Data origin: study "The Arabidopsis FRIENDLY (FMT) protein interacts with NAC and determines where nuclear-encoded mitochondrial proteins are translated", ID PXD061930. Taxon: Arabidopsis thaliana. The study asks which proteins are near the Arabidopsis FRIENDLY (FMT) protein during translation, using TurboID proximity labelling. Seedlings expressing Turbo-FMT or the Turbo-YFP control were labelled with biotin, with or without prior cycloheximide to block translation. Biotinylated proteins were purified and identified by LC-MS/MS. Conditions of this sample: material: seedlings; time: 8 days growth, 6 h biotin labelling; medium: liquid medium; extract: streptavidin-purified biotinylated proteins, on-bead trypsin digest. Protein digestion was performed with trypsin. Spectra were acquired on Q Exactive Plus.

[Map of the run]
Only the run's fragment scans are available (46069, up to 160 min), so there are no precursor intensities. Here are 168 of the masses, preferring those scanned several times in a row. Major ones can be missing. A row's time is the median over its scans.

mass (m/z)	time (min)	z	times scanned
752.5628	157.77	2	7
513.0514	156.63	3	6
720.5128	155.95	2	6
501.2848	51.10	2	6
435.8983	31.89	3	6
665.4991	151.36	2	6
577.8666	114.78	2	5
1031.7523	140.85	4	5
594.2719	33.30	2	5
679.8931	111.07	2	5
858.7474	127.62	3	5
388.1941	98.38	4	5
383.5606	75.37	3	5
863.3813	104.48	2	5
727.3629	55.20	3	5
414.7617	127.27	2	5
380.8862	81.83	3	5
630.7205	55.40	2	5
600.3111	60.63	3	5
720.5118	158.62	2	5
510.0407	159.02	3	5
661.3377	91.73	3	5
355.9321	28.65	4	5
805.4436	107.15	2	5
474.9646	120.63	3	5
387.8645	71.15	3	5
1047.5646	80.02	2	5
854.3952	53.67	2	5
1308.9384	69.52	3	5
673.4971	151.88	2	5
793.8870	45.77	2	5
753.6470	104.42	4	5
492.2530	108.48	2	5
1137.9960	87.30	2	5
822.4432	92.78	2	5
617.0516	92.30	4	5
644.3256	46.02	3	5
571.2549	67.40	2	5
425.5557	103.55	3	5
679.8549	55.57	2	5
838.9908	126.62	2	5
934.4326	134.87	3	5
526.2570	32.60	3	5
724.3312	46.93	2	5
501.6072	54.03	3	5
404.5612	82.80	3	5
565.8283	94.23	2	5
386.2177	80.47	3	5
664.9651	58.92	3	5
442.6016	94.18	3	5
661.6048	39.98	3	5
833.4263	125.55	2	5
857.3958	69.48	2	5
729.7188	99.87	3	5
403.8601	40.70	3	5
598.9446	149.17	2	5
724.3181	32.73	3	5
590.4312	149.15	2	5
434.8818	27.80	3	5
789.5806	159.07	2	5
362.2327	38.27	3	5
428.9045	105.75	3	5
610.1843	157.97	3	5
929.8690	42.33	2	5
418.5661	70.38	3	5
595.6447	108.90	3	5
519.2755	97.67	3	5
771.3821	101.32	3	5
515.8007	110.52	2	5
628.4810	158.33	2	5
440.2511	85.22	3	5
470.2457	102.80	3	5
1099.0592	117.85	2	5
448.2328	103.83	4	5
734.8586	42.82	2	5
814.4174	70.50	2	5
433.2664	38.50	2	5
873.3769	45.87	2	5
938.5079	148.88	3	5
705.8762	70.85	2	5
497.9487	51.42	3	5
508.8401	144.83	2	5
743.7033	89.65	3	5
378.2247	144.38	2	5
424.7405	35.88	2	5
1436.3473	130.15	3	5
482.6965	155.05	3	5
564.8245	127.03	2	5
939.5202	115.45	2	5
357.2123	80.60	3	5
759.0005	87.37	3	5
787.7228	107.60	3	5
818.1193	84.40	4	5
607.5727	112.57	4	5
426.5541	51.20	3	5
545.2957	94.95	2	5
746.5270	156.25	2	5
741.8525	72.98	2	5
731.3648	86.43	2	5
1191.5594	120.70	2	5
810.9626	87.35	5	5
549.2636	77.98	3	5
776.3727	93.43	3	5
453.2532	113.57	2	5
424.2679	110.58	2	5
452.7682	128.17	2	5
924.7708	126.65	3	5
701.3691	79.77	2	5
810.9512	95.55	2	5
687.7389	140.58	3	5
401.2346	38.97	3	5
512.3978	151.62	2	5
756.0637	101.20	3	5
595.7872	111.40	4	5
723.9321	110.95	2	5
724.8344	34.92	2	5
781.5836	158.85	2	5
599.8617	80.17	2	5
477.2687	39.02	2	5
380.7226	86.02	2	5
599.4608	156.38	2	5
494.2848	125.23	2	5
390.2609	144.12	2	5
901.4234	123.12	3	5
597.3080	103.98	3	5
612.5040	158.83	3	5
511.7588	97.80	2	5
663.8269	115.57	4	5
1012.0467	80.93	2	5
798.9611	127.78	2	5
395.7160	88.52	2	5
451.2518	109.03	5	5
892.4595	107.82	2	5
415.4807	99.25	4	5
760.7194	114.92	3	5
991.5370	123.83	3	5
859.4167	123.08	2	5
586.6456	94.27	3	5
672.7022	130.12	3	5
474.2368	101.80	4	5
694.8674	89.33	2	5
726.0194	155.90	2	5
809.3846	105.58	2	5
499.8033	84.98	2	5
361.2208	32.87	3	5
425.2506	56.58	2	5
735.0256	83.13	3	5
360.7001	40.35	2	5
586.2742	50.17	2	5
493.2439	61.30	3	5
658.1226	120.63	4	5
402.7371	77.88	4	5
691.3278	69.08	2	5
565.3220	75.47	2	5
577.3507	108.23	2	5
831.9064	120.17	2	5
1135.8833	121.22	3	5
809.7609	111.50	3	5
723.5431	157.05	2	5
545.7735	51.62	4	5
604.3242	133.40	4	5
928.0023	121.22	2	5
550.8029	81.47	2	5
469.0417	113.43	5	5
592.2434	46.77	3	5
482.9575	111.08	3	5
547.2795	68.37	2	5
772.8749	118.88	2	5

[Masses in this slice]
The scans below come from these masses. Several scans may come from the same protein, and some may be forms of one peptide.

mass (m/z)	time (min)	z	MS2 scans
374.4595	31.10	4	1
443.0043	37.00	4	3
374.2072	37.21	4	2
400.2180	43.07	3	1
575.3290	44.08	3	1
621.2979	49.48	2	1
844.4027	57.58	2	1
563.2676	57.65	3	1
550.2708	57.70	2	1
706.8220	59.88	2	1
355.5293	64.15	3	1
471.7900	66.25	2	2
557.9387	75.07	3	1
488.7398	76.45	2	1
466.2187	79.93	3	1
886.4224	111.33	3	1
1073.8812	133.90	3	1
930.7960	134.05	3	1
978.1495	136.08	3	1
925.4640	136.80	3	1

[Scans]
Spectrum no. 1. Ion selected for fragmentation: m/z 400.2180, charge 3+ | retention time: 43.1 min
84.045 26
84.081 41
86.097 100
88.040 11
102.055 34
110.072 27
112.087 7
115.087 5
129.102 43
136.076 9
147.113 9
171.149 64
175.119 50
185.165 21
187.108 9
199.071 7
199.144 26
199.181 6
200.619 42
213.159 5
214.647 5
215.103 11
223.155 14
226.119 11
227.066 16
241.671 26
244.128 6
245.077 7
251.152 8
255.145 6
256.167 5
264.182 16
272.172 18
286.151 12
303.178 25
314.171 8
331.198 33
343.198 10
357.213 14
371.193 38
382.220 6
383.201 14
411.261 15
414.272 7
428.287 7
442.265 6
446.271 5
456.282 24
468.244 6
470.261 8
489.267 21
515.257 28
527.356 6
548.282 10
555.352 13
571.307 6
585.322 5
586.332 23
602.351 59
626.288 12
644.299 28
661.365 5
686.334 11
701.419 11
Assigned peaks:
ion	m/z
E-18 immonium	84.05
K-17 immonium	84.08
L/I immonium	86.10
D immonium	88.04
E immonium	102.06
R-17 immonium	112.09
y1	175.12
y3^2	200.62
y2-17	286.15
y2	303.18
internal DVV	314.17
internal KDV	343.20
b3	357.21
y3-18	382.22
y3-17	383.20
a4	428.29
internal KDVV	442.27
b4	456.28
y4	515.26
a5	527.36
b5	555.35
y5-18	626.29
y5	644.30
Plausible peptides:
* IKDVVEDPQR (confidence 0.98)

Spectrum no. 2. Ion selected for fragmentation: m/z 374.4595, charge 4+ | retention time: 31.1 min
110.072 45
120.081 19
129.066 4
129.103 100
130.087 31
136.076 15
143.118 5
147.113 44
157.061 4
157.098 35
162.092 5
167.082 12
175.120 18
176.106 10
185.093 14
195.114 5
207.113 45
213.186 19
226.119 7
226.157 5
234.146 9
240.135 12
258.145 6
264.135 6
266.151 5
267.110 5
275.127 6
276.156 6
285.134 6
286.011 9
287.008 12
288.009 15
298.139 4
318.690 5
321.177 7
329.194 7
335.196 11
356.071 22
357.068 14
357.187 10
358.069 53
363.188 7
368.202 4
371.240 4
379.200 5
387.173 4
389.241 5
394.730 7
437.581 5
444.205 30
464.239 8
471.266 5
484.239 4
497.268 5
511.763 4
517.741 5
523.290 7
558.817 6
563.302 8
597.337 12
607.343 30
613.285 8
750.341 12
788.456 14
Assigned peaks:
ion	m/z
y1-18	129.10
y1-17	130.09
y1	147.11
a2	157.10
b2-18	167.08
b2	185.09
b3-18	264.14
internal PPA	266.15
internal PAE	298.14
y3	335.20
b4	379.20
y7^2	394.73
y12^3	437.58
y4	464.24
y9^2	523.29
y10^2	558.82
y5	563.30
y11^2	607.34
y7	788.46
Plausible peptides:
* PSPPAEKPKVESTK (confidence 0.99)

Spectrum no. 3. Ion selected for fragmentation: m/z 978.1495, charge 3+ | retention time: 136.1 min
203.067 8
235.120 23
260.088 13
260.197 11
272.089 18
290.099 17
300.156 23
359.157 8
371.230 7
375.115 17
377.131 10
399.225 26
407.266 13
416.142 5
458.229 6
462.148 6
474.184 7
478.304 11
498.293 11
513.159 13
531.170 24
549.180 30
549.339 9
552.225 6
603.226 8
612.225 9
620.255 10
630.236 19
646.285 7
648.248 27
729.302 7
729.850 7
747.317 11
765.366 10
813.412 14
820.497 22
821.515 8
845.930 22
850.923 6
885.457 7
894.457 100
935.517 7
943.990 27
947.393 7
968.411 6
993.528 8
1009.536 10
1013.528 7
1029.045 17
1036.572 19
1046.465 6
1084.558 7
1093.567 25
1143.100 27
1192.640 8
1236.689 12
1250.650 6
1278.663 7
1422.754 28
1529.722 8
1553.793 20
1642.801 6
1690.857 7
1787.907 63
Assigned peaks:
ion	m/z
internal SD	203.07
internal PH	235.12
internal DSG	260.09
y2	260.20
b3-18	272.09
b3	290.10
internal VEA	300.16
internal SGDV	359.16
internal DSGD	375.12
b4	377.13
internal VVEA	399.23
y3	407.27
b5-18	416.14
y4	478.30
b6-18	531.17
b6	549.18
y5	549.34
internal PHMGE	552.23
a7	620.26
b7-18	630.24
b7	648.25
b8-18	729.30
b8	747.32
y8	820.50
y16^2	845.93
y17-18^2	885.46
y17^2	894.46
y9	935.52
y18^2	943.99
b10	947.39
y19^2	993.53
y20^2	1029.05
y10	1036.57
b11	1046.47
y21-18^2	1084.56
y21^2	1093.57
y22^2	1143.10
y23^2	1192.64
y12	1236.69
y25^2	1278.66
y14	1422.75
y15	1553.79
y16	1690.86
y17	1787.91
Plausible peptides:
* SSDSGDVVEAVVPHMGESITDGTLAAFLK (confidence 0.99)

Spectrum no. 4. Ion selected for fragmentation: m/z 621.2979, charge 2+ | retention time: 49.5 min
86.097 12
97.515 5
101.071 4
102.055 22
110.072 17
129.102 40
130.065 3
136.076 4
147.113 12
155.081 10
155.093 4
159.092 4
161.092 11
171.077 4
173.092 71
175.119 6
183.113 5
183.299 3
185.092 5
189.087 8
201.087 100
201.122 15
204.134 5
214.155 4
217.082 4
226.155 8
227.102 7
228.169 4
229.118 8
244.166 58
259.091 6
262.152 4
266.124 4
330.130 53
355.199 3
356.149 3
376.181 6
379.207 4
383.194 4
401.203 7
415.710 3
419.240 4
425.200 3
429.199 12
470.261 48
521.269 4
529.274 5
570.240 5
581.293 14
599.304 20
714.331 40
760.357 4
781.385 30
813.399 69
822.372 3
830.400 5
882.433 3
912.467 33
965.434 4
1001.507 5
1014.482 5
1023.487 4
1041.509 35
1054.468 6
Assigned peaks:
ion	m/z
E immonium	102.06
y1-18	129.10
y1	147.11
a2	173.09
b2	201.09
internal EV-28	201.12
y2-18	226.16
internal EP	227.10
internal EV	229.12
y2	244.17
internal EE	259.09
b3	330.13
y3-18	355.20
a4	401.20
b4	429.20
y4	470.26
y5-18	581.29
y5	599.30
y6	714.33
y7	813.40
y8	912.47
y9	1041.51
Plausible peptides:
* AEEVVDEPEPK (confidence 0.99)

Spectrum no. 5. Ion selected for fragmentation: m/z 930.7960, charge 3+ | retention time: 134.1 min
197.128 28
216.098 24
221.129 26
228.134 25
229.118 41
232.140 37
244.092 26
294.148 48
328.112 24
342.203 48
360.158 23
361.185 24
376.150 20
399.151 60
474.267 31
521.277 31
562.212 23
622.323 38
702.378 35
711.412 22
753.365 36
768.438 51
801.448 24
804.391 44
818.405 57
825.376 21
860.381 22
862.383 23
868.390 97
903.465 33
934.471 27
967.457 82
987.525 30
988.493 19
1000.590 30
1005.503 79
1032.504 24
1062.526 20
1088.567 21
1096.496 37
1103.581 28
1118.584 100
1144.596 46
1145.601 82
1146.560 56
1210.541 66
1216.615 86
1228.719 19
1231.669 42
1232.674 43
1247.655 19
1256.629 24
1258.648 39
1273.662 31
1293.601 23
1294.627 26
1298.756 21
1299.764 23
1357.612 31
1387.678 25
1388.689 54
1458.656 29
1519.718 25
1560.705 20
Assigned peaks:
ion	m/z
y2	294.15
y4	521.28
y5	622.32
y6	753.37
y7-64	804.39
y7	868.39
b16-18^2	903.47
b8	934.47
y8	967.46
b9	1005.50
y9-64	1032.50
y9	1096.50
b10	1118.58
y10	1210.54
b11	1231.67
b11 13C	1232.67
y11	1357.61
y12	1458.66
Plausible peptides:
* LKDSQNTFALLTTFNEVDMTNLM[+15.9949]K (confidence 0.99)

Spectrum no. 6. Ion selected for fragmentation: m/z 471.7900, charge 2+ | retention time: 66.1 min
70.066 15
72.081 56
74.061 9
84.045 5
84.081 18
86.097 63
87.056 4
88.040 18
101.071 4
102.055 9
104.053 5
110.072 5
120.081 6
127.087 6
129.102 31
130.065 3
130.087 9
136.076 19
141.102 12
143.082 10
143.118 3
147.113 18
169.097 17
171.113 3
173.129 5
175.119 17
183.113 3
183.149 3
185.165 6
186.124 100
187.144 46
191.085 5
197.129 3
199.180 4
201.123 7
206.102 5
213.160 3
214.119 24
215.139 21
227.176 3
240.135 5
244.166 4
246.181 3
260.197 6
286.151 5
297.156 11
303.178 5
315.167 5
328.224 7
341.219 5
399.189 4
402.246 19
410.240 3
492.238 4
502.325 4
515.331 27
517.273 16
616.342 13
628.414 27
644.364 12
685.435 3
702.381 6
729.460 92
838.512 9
Assigned peaks:
ion	m/z
V immonium	72.08
T immonium	74.06
Q-17 immonium	84.05
L/I immonium	86.10
a1	87.06
Q immonium	101.07
internal VT-28	173.13
y1	175.12
internal VT-18	183.11
internal LV-28	185.17
a2	186.12
internal TI-28	187.14
internal TI-18	197.13
internal IL-28	199.18
internal VT	201.12
internal LV	213.16
b2	214.12
internal TI	215.14
internal IL	227.18
y2-17	286.15
b3-18	297.16
y2	303.18
b3	315.17
internal TIL	328.22
internal LVQ	341.22
y3	402.25
b4-18	410.24
y4	515.33
y5	628.41
y6	729.46
Plausible peptides:
* NVTILVQR (confidence 0.99)

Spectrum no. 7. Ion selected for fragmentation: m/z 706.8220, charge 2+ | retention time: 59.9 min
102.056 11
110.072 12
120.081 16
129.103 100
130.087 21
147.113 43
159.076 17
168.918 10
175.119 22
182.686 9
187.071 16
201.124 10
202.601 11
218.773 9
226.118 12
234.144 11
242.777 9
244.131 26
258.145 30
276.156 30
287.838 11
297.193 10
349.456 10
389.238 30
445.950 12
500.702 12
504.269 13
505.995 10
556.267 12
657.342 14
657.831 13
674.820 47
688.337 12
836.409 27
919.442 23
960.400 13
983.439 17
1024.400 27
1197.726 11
Assigned peaks:
ion	m/z
E immonium	102.06
F immonium	120.08
y1-18	129.10
y1-17	130.09
y1	147.11
a2	159.08
b2	187.07
internal DK	244.13
y2-18	258.15
y2	276.16
y3	389.24
y4	504.27
y9^2	556.27
prec-64^2	674.82
y7	836.41
b9-64	960.40
y8	983.44
b9	1024.40
Plausible peptides:
* DADKM[+15.9949]NFADIEK (confidence 0.99)

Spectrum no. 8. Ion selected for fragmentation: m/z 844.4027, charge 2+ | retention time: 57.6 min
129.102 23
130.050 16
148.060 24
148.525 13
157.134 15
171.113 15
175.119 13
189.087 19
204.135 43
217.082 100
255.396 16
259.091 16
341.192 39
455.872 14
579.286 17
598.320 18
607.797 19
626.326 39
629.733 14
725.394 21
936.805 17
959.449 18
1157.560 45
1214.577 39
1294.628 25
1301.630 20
Assigned peaks:
ion	m/z
y1-18	129.10
internal IG	171.11
a2	189.09
y2	204.14
b2	217.08
y3	341.19
y11^2	579.29
y12^2	607.80
y6	626.33
y7	725.39
y11	1157.56
y12	1214.58
y13	1301.63
Plausible peptides:
* SEIGSGPTSM[+15.9949]VGDIHGK (confidence 0.99)

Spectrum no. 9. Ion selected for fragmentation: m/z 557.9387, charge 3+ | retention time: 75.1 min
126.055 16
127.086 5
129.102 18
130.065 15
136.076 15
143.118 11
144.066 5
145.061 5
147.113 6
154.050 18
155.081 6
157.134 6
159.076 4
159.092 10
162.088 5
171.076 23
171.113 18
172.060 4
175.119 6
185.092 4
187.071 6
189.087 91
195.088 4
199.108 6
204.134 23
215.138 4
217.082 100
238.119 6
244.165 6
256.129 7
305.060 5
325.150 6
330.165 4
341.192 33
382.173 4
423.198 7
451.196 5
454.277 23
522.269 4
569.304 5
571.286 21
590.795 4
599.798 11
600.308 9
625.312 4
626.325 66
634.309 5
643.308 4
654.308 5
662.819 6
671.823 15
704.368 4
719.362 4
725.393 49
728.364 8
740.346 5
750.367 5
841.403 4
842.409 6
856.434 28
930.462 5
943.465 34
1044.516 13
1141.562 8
Relative to scan 8, the neutral mass is about 16.00 Da lighter. Shared peaks include scan 8's b2, y2, y3, y6 and y7. Shifted by that mass, divided by the ion's charge: scan 8's y11 to 1141.56, y11^2 to 571.29, y12^2 to 599.80.
Assigned peaks:
ion	m/z
internal GP-28	127.09
y1-18	129.10
internal IG-28	143.12
internal GS	145.06
y1	147.11
internal GP	155.08
internal IG	171.11
a2	189.09
internal HG	195.09
internal PT	199.11
y2	204.13
b2	217.08
internal GPT-18	238.12
internal GPT	256.13
b3	330.17
y3	341.19
internal GDIH	423.20
y4	454.28
y5	569.30
y11^2	571.29
y12-18^2	590.80
y12^2	599.80
y6	626.33
y13-18^2	634.31
y13^2	643.31
y14-18^2	662.82
y14^2	671.82
y15-18^2	719.36
y7	725.39
y15^2	728.36
y8	856.43
y9	943.47
y10	1044.52
y11	1141.56
Plausible peptides:
* SEIGSGPTSMVGDIHGK (confidence 0.99)

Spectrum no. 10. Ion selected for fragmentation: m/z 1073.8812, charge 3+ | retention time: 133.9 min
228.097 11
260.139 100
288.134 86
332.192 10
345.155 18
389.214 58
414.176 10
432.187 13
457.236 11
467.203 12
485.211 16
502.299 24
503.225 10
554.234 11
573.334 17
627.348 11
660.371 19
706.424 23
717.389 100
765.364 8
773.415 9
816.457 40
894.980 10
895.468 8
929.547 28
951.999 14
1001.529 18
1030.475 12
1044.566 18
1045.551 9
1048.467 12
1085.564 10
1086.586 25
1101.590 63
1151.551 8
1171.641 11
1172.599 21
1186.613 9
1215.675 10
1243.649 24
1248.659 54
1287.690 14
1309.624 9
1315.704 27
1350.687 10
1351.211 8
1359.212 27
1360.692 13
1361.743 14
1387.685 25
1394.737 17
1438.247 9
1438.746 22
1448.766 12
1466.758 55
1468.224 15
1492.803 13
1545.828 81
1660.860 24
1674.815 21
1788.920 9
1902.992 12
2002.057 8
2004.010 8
Assigned peaks:
ion	m/z
a2	260.14
b2	288.13
y3	332.19
b3	345.16
y4	389.21
b4-18	414.18
b4	432.19
b5-18	485.21
y5	502.30
b5	503.23
y6	573.33
y7	660.37
y8	717.39
y16^2	773.42
y9	816.46
y18^2	894.98
y10	929.55
y19^2	952.00
y20^2	1001.53
y11	1044.57
b12	1048.47
y22^2	1086.59
y12	1101.59
y24^2	1171.64
y26^2	1243.65
y13	1248.66
y28^2	1315.70
y29^2	1359.21
y14	1361.74
y30^2	1394.74
y31^2	1438.25
y31^2 13C	1438.75
y15	1448.77
y32^2	1466.76
y16	1545.83
y17	1660.86
b18	1674.82
y19	1902.99
y20	2002.06
Plausible peptides:
* TWGSASGSGSGIGIVNKDPSLFGDLVGSAIGQGK (confidence 0.99)

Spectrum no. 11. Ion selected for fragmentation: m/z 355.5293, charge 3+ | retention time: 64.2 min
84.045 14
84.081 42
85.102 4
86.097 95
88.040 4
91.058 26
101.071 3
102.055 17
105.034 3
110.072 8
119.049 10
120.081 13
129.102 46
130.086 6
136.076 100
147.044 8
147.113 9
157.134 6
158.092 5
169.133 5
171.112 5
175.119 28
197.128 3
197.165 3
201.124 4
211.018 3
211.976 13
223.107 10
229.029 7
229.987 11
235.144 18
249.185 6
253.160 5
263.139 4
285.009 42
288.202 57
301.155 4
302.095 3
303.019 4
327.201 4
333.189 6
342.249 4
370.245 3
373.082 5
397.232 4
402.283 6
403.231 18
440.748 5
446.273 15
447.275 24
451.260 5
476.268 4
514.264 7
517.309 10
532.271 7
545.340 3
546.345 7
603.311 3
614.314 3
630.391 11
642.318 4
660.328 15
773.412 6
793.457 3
Assigned peaks:
ion	m/z
E-18 immonium	84.05
K-17 immonium	84.08
L/I immonium	86.10
D immonium	88.04
E immonium	102.06
Y immonium	136.08
y1-17	158.09
internal LG	171.11
y1	175.12
y2	288.20
internal KLGA	370.25
y3	403.23
y8^2	451.26
y4-18	514.26
y4	532.27
y5	603.31
y6-18	642.32
y6	660.33
y7	773.41
Plausible peptides:
* YKLGAEDLR (confidence 0.99)
Another precursor seems to contribute: LASYLDKVR, charge 3, m/z 355.54; its peaks: y3 402.28, y4 517.31, y5 630.39, y6 793.46

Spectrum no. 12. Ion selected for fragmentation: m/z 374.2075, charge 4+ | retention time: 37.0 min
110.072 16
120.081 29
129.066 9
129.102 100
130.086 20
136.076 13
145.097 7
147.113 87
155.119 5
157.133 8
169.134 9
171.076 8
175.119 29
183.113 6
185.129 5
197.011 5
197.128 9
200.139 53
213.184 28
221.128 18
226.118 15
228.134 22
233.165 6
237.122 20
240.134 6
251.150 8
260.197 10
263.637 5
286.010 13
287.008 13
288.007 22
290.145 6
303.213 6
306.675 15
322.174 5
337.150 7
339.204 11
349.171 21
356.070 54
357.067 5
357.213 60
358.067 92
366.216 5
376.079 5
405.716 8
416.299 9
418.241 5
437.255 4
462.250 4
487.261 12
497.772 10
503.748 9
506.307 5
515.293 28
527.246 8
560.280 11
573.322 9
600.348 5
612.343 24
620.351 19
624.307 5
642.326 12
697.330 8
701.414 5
Assigned peaks:
ion	m/z
y1	175.12
b5-18^2	263.64
y2	290.15
y5^2	306.68
y3	418.24
y4	515.29
b5-17	527.25
y5	612.34
Plausible peptides:
* QSAKEPQLPPKDR (confidence 0.90)

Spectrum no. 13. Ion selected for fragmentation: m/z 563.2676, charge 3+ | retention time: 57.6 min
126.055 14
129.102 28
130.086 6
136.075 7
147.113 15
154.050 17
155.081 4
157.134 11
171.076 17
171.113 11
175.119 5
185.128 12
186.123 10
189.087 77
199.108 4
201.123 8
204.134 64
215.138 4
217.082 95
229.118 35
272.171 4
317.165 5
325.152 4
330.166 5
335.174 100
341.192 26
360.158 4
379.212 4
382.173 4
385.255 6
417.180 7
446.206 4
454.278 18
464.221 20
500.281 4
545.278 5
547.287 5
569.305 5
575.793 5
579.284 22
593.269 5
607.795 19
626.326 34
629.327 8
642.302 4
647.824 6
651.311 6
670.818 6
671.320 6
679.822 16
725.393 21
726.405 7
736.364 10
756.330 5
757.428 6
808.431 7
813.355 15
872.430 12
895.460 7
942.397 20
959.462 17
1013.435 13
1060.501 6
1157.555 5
The same neutral mass as scan 8, at another charge and at about the same time. The peaks in common include that scan's b2, y2, y3, y6, y7, y11, y11^2 and y12^2.
Assigned peaks:
ion	m/z
y1-18	129.10
y1-17	130.09
y1	147.11
internal GP	155.08
internal IG	171.11
y2-18	186.12
a2	189.09
internal PT	199.11
internal DI-28	201.12
y2	204.13
b2	217.08
internal DI	229.12
b3	330.17
y3	341.19
y4	454.28
y11-64^2	547.29
y5	569.31
y12-64^2	575.79
y11^2	579.28
y12^2	607.80
y6	626.33
y13-18^2	642.30
y14-64^2	647.82
y13^2	651.31
y14-18^2	670.82
y14-18^2 13C	671.32
y14^2	679.82
y7	725.39
y15^2	736.36
y8-64	808.43
y8	872.43
y9-64	895.46
y9	959.46
y10	1060.50
y11	1157.56
Plausible peptides:
* SEIGSGPTSM[+15.9949]VGDIHGK (confidence 0.99)

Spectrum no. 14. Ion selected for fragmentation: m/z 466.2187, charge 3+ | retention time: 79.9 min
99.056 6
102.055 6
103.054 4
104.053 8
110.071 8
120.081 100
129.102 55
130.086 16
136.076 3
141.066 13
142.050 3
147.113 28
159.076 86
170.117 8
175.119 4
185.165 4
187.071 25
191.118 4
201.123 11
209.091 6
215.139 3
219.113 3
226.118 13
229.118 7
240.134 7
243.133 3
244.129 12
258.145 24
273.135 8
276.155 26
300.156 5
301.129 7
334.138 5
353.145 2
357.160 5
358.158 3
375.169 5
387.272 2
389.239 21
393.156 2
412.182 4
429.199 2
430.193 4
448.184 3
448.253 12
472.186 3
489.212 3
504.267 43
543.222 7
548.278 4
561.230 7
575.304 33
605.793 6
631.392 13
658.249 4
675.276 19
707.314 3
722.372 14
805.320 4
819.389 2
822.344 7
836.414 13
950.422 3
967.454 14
Compared with scan 7, the neutral mass is about 16.00 Da lighter. Recurring here: that scan's b2, y1, y2, y3, y4 and y7. Moved by the same mass, divided by the ion's charge: scan 7's y8 to 967.45, y9^2 to 548.28.
Assigned peaks:
ion	m/z
E immonium	102.06
M immonium	104.05
F immonium	120.08
y1-18	129.10
y1-17	130.09
y1	147.11
a2	159.08
b2	187.07
internal FA-28	191.12
internal DI-28	201.12
internal IE-28	215.14
internal FA	219.11
internal DI	229.12
internal IE	243.13
internal DK	244.13
y2-18	258.15
y2	276.16
internal ADI	300.16
internal FAD	334.14
internal DIE	358.16
internal DKM	375.17
y3	389.24
internal MNF	393.16
b4-18	412.18
internal ADIE	429.20
b4	430.19
internal NFAD	448.18
internal DKMN	489.21
y4	504.27
b5-18	543.22
y9^2	548.28
b5	561.23
y5	575.30
y10^2	605.79
b6-17	658.25
b6	675.28
y6	722.37
b7-17	805.32
y7-17	819.39
b7	822.34
y7	836.41
y8-17	950.42
y8	967.45
Plausible peptides:
* DADKMNFADIEK (confidence 0.99)

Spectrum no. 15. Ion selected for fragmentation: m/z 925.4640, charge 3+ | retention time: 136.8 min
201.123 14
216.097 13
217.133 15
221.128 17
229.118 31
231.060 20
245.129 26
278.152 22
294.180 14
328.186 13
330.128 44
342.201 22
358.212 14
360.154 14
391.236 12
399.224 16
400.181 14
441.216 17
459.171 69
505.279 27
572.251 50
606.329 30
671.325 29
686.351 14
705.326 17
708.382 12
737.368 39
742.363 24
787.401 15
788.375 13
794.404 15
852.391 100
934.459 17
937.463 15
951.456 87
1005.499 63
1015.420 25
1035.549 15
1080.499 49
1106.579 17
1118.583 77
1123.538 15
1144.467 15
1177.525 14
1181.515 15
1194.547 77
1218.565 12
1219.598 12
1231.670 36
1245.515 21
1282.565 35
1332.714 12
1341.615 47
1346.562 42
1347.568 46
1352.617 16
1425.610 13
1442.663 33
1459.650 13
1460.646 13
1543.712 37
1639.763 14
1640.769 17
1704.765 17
Against scan 5, the neutral mass is about 16.00 Da lighter. Recurring here: that scan's b8, b9, b10 and b11. Shifted by that mass: scan 5's y2 to 278.15, y4 to 505.28, y5 to 606.33, y6 to 737.37, y7 to 852.39.
Assigned peaks:
ion	m/z
internal EV-28	201.12
internal SQ	216.10
internal EV	229.12
internal LM	245.13
y2	278.15
y3	391.24
y4	505.28
y5	606.33
b6	686.35
b13-18^2	708.38
y6	737.37
b7	787.40
y7	852.39
b8	934.46
y8	951.46
b9	1005.50
y9	1080.50
b10	1118.58
y10-17	1177.53
y10	1194.55
b11	1231.67
b12	1332.71
y11	1341.62
y12	1442.66
y13	1543.71
y14-17	1639.76
y14-17 13C	1640.77
Plausible peptides:
* LKDSQNTFALLTTFNEVDMTNLMK (confidence 0.99)

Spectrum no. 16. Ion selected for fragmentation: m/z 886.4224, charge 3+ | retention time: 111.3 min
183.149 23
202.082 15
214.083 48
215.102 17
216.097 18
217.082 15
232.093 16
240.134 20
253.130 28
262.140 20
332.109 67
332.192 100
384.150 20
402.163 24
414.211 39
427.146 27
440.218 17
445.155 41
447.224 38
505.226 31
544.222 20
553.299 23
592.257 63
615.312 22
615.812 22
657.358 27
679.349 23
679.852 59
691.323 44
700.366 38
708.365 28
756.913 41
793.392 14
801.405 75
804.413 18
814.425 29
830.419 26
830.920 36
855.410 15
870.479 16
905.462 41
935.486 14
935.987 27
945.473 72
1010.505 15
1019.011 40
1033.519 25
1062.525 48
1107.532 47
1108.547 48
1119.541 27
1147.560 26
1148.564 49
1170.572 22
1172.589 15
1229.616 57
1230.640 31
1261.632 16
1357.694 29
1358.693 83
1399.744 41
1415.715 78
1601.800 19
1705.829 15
Assigned peaks:
ion	m/z
b3-18	214.08
b3	232.09
y3	332.19
b5-18	402.16
y4	447.22
y12^2	615.31
y12^2 13C	615.81
y6	657.36
y14^2	700.37
y15^2	756.91
y16^2	814.43
y8	870.48
y18^2	945.47
y19-17^2	1010.51
y19^2	1019.01
y20^2	1062.53
y21^2	1119.54
y11	1172.59
y12	1229.62
y14	1399.74
Plausible peptides:
* SSGSTNSFDFDLGLGSSQGRPLN[+0.9840]GQK (confidence 0.99)

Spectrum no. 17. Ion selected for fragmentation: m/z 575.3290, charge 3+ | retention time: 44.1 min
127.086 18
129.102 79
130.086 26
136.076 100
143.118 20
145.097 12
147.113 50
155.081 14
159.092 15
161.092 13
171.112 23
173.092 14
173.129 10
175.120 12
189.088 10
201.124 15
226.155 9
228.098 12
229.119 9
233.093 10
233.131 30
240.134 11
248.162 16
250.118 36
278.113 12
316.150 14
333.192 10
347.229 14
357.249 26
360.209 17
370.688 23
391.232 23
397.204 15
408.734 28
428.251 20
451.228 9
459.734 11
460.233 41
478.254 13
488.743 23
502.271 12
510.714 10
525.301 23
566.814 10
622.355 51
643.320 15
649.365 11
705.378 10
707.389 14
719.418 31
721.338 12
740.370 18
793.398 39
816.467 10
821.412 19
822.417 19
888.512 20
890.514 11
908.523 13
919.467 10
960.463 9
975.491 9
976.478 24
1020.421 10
Assigned peaks:
ion	m/z
y1-18	129.10
y1-17	130.09
a2	143.12
y1	147.11
b2	171.11
y7^2	360.21
y8^2	408.73
b4	428.25
b5	525.30
y6	622.36
y7	719.42
y8	816.47
b9-18	890.51
b9	908.52
Plausible peptides:
* VAEKPKAPSPPPPPPSK (confidence 0.90)

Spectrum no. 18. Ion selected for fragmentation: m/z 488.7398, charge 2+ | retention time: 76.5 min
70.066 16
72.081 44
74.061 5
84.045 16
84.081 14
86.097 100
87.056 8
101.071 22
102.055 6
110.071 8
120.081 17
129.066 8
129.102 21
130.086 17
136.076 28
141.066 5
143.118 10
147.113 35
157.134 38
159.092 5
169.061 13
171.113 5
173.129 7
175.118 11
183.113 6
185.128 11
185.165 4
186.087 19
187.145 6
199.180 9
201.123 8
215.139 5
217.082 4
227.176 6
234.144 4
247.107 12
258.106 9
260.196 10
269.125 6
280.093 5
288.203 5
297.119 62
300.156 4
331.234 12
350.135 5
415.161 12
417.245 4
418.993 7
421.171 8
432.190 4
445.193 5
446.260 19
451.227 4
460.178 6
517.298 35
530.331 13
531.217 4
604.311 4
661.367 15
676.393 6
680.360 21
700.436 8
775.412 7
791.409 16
Assigned peaks:
ion	m/z
a1	84.05
K-17 immonium	84.08
L/I immonium	86.10
Q immonium	101.07
y1-18	129.10
y1-17	130.09
Y immonium	136.08
a2	141.07
y1	147.11
internal AI-28	157.13
b2	169.06
internal AI	185.13
internal GQ	186.09
internal ADA	258.11
y2	260.20
a3	269.13
b3-17	280.09
b3	297.12
internal DAI	300.16
y3	331.23
internal YAD	350.14
internal YADA	421.17
a4	432.19
y4	446.26
b4	460.18
y5	517.30
b5	531.22
y6	680.36
Plausible peptides:
* [-17.0265]-QGQYADAIK (confidence 0.99)

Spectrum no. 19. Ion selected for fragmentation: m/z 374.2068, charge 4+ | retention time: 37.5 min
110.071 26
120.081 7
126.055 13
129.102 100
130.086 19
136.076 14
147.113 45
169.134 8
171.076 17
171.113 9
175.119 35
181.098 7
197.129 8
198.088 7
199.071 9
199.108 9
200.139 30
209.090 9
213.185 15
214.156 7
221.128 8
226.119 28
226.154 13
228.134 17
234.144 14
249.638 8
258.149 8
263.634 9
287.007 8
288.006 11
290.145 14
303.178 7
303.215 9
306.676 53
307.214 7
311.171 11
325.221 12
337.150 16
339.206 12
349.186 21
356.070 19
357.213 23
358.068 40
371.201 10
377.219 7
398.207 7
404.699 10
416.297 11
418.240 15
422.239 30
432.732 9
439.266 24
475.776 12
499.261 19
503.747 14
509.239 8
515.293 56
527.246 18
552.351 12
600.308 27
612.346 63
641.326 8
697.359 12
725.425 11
Same precursor as scan 12 and at about the same time. Recurring here: scan 12's y1, y2, y3, y4, y5 and y5^2.
Assigned peaks:
ion	m/z
y1	175.12
b2-18	198.09
b2-17	199.07
y4-17^2	249.64
y4^2	258.15
b5-18^2	263.63
y2	290.15
y5^2	306.68
b4-17	398.21
y3	418.24
b8-18^2	432.73
y8^2	475.78
y4	515.29
b5-17	527.25
y5	612.35
b6	641.33
y6	725.43
Plausible peptides:
* QSAKEPQLPPKDR (confidence 0.99)

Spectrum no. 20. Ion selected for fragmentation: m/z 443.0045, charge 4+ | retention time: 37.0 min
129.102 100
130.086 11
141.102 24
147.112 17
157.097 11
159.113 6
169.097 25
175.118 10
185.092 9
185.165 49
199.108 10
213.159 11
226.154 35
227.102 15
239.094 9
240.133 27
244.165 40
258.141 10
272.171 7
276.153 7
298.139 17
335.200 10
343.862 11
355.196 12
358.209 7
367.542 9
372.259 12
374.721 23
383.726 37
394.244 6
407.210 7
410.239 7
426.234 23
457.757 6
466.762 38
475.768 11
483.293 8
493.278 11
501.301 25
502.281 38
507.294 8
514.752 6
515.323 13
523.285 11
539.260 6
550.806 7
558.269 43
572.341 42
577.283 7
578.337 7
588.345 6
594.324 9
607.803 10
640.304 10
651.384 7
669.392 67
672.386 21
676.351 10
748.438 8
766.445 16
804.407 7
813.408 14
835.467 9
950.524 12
Assigned peaks:
ion	m/z
y1-18	129.10
y1-17	130.09
a2	141.10
y1	147.11
internal PS-28	157.10
b2	169.10
internal PS	185.09
internal PE-28	199.11
y2-18	226.15
internal PE	227.10
y2	244.17
b3	298.14
y6^2	335.20
internal PEK	355.20
b11^3	367.54
y3	372.26
y7-18^2	374.72
y7^2	383.73
internal KPAP	394.24
b8^2	410.24
b4	426.23
y9-18^2	466.76
y9^2	475.77
y4-18	483.29
b10-18^2	493.28
y4	501.30
b10^2	502.28
internal PKPSP	507.29
b5	523.29
b11^2	550.81
y5	572.34
y11^2	588.35
b6	594.32
y6-18	651.38
y6	669.39
y13^2	672.39
y7-18	748.44
y7	766.45
y8-18	835.47
y9	950.52
Plausible peptides:
* APEKPAPKPSPPAEKPK (confidence 0.99)

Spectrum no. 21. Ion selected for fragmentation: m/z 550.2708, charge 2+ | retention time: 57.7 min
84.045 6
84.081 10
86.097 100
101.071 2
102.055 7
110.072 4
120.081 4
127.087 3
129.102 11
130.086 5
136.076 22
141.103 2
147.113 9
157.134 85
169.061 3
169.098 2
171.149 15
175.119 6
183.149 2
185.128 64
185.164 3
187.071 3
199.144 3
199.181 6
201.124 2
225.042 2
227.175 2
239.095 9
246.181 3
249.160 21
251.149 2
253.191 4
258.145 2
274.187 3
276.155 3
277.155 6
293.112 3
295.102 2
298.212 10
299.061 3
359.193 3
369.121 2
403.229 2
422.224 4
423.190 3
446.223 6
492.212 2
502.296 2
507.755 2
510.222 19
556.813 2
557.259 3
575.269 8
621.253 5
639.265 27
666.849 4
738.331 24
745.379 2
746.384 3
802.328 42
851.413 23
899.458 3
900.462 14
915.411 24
Assigned peaks:
ion	m/z
E-18 immonium	84.05
K-17 immonium	84.08
L/I immonium	86.10
E immonium	102.06
y1-18	129.10
y1-17	130.09
Y immonium	136.08
y1	147.11
a2	157.13
b2	185.13
internal LL-28	199.18
internal LL	227.18
internal LY-28	249.16
y2-18	258.15
y2	276.16
internal LY	277.16
internal YE	293.11
b3	298.21
y3-64	359.19
y3	423.19
y4-64	446.22
y4-18	492.21
y4	510.22
y5-64	575.27
y5-18	621.25
y5	639.27
y6-64	738.33
y6	802.33
y7-64	851.41
y7	915.41
Plausible peptides:
* ALLYESM[+15.9949]EK (confidence 0.99)
Another precursor seems to contribute: VVGPNEVEVR, charge 2, m/z 549.30; its peaks: y1 175.12, b2 199.14, y2 274.19, y3 403.23, y4 502.30, y6 745.38, y8 899.46

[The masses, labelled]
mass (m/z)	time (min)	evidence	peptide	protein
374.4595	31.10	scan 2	PSPPAEKPKVESTK	At5g55070
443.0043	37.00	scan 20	APEKPAPKPSPPAEKPK	At5g55070
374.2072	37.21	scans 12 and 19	QSAKEPQLPPKDR	At5g55070
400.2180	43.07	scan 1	IKDVVEDPQR	At5g55070
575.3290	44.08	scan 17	VAEKPKAPSPPPPPPSK	At5g55070
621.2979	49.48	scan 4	AEEVVDEPEPK	hypothetical protein (A0A5S9WZU6)
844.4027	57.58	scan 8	SEIGSGPTSM[+15.9949]VGDIHGK	Tetratricopeptide repeat (TPR)-like superfamily protein (A0A654F7W2)
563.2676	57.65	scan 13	SEIGSGPTSM[+15.9949]VGDIHGK	Tetratricopeptide repeat (TPR)-like superfamily protein (A0A654F7W2)
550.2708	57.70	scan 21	ALLYESM[+15.9949]EK	Tetratricopeptide repeat (TPR)-like superfamily protein (A0A654F7W2)
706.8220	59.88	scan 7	DADKM[+15.9949]NFADIEK	At5g55070
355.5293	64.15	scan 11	YKLGAEDLR	Tetratricopeptide repeat (TPR)-like superfamily protein (A0A654F7W2)
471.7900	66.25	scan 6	NVTILVQR	Tetratricopeptide repeat (TPR)-like superfamily protein (A0A654F7W2)
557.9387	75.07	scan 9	SEIGSGPTSMVGDIHGK	Tetratricopeptide repeat (TPR)-like superfamily protein (A0A654F7W2)
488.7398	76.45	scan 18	[-17.0265]-QGQYADAIK	Tetratricopeptide repeat (TPR)-like superfamily protein (A0A654F7W2)
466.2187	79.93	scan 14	DADKMNFADIEK	At5g55070
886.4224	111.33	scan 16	SSGSTNSFDFDLGLGSSQGRPLN[+0.9840]GQK	Tetratricopeptide repeat (TPR)-like superfamily protein (A0A654F7W2)
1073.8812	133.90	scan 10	TWGSASGSGSGIGIVNKDPSLFGDLVGSAIGQGK	Tetratricopeptide repeat (TPR)-like superfamily protein (A0A654F7W2)
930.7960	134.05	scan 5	LKDSQNTFALLTTFNEVDMTNLM[+15.9949]K	At5g55070 (or a close relative)
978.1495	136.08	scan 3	SSDSGDVVEAVVPHMGESITDGTLAAFLK	At5g55070
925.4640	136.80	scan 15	LKDSQNTFALLTTFNEVDMTNLMK	At5g55070 (or a close relative)

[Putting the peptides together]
- Scans 1, 2, 3, 5, 7, 12, 14, 15, 17, 19 and 20: 8 peptides of Dihydrolipoyllysine-residue succinyltransferase component of 2-oxoglutarate dehydrogenase complex 1, mitochondrial (At5g55070, Q9FLQ4). These scans cover residues 87-115, 183-234, 251-274, 345-356 and 450-459 of its 464 residues. 1 of the peptides could also come from a close relative.
- Scans 6, 8, 9, 10, 11, 13, 16, 18 and 21: 7 peptides of Tetratricopeptide repeat (TPR)-like superfamily protein (At3g16760, A0A654F7W2). These scans cover residues 9-34, 71-121, 366-374 and 426-451 of its 475 residues.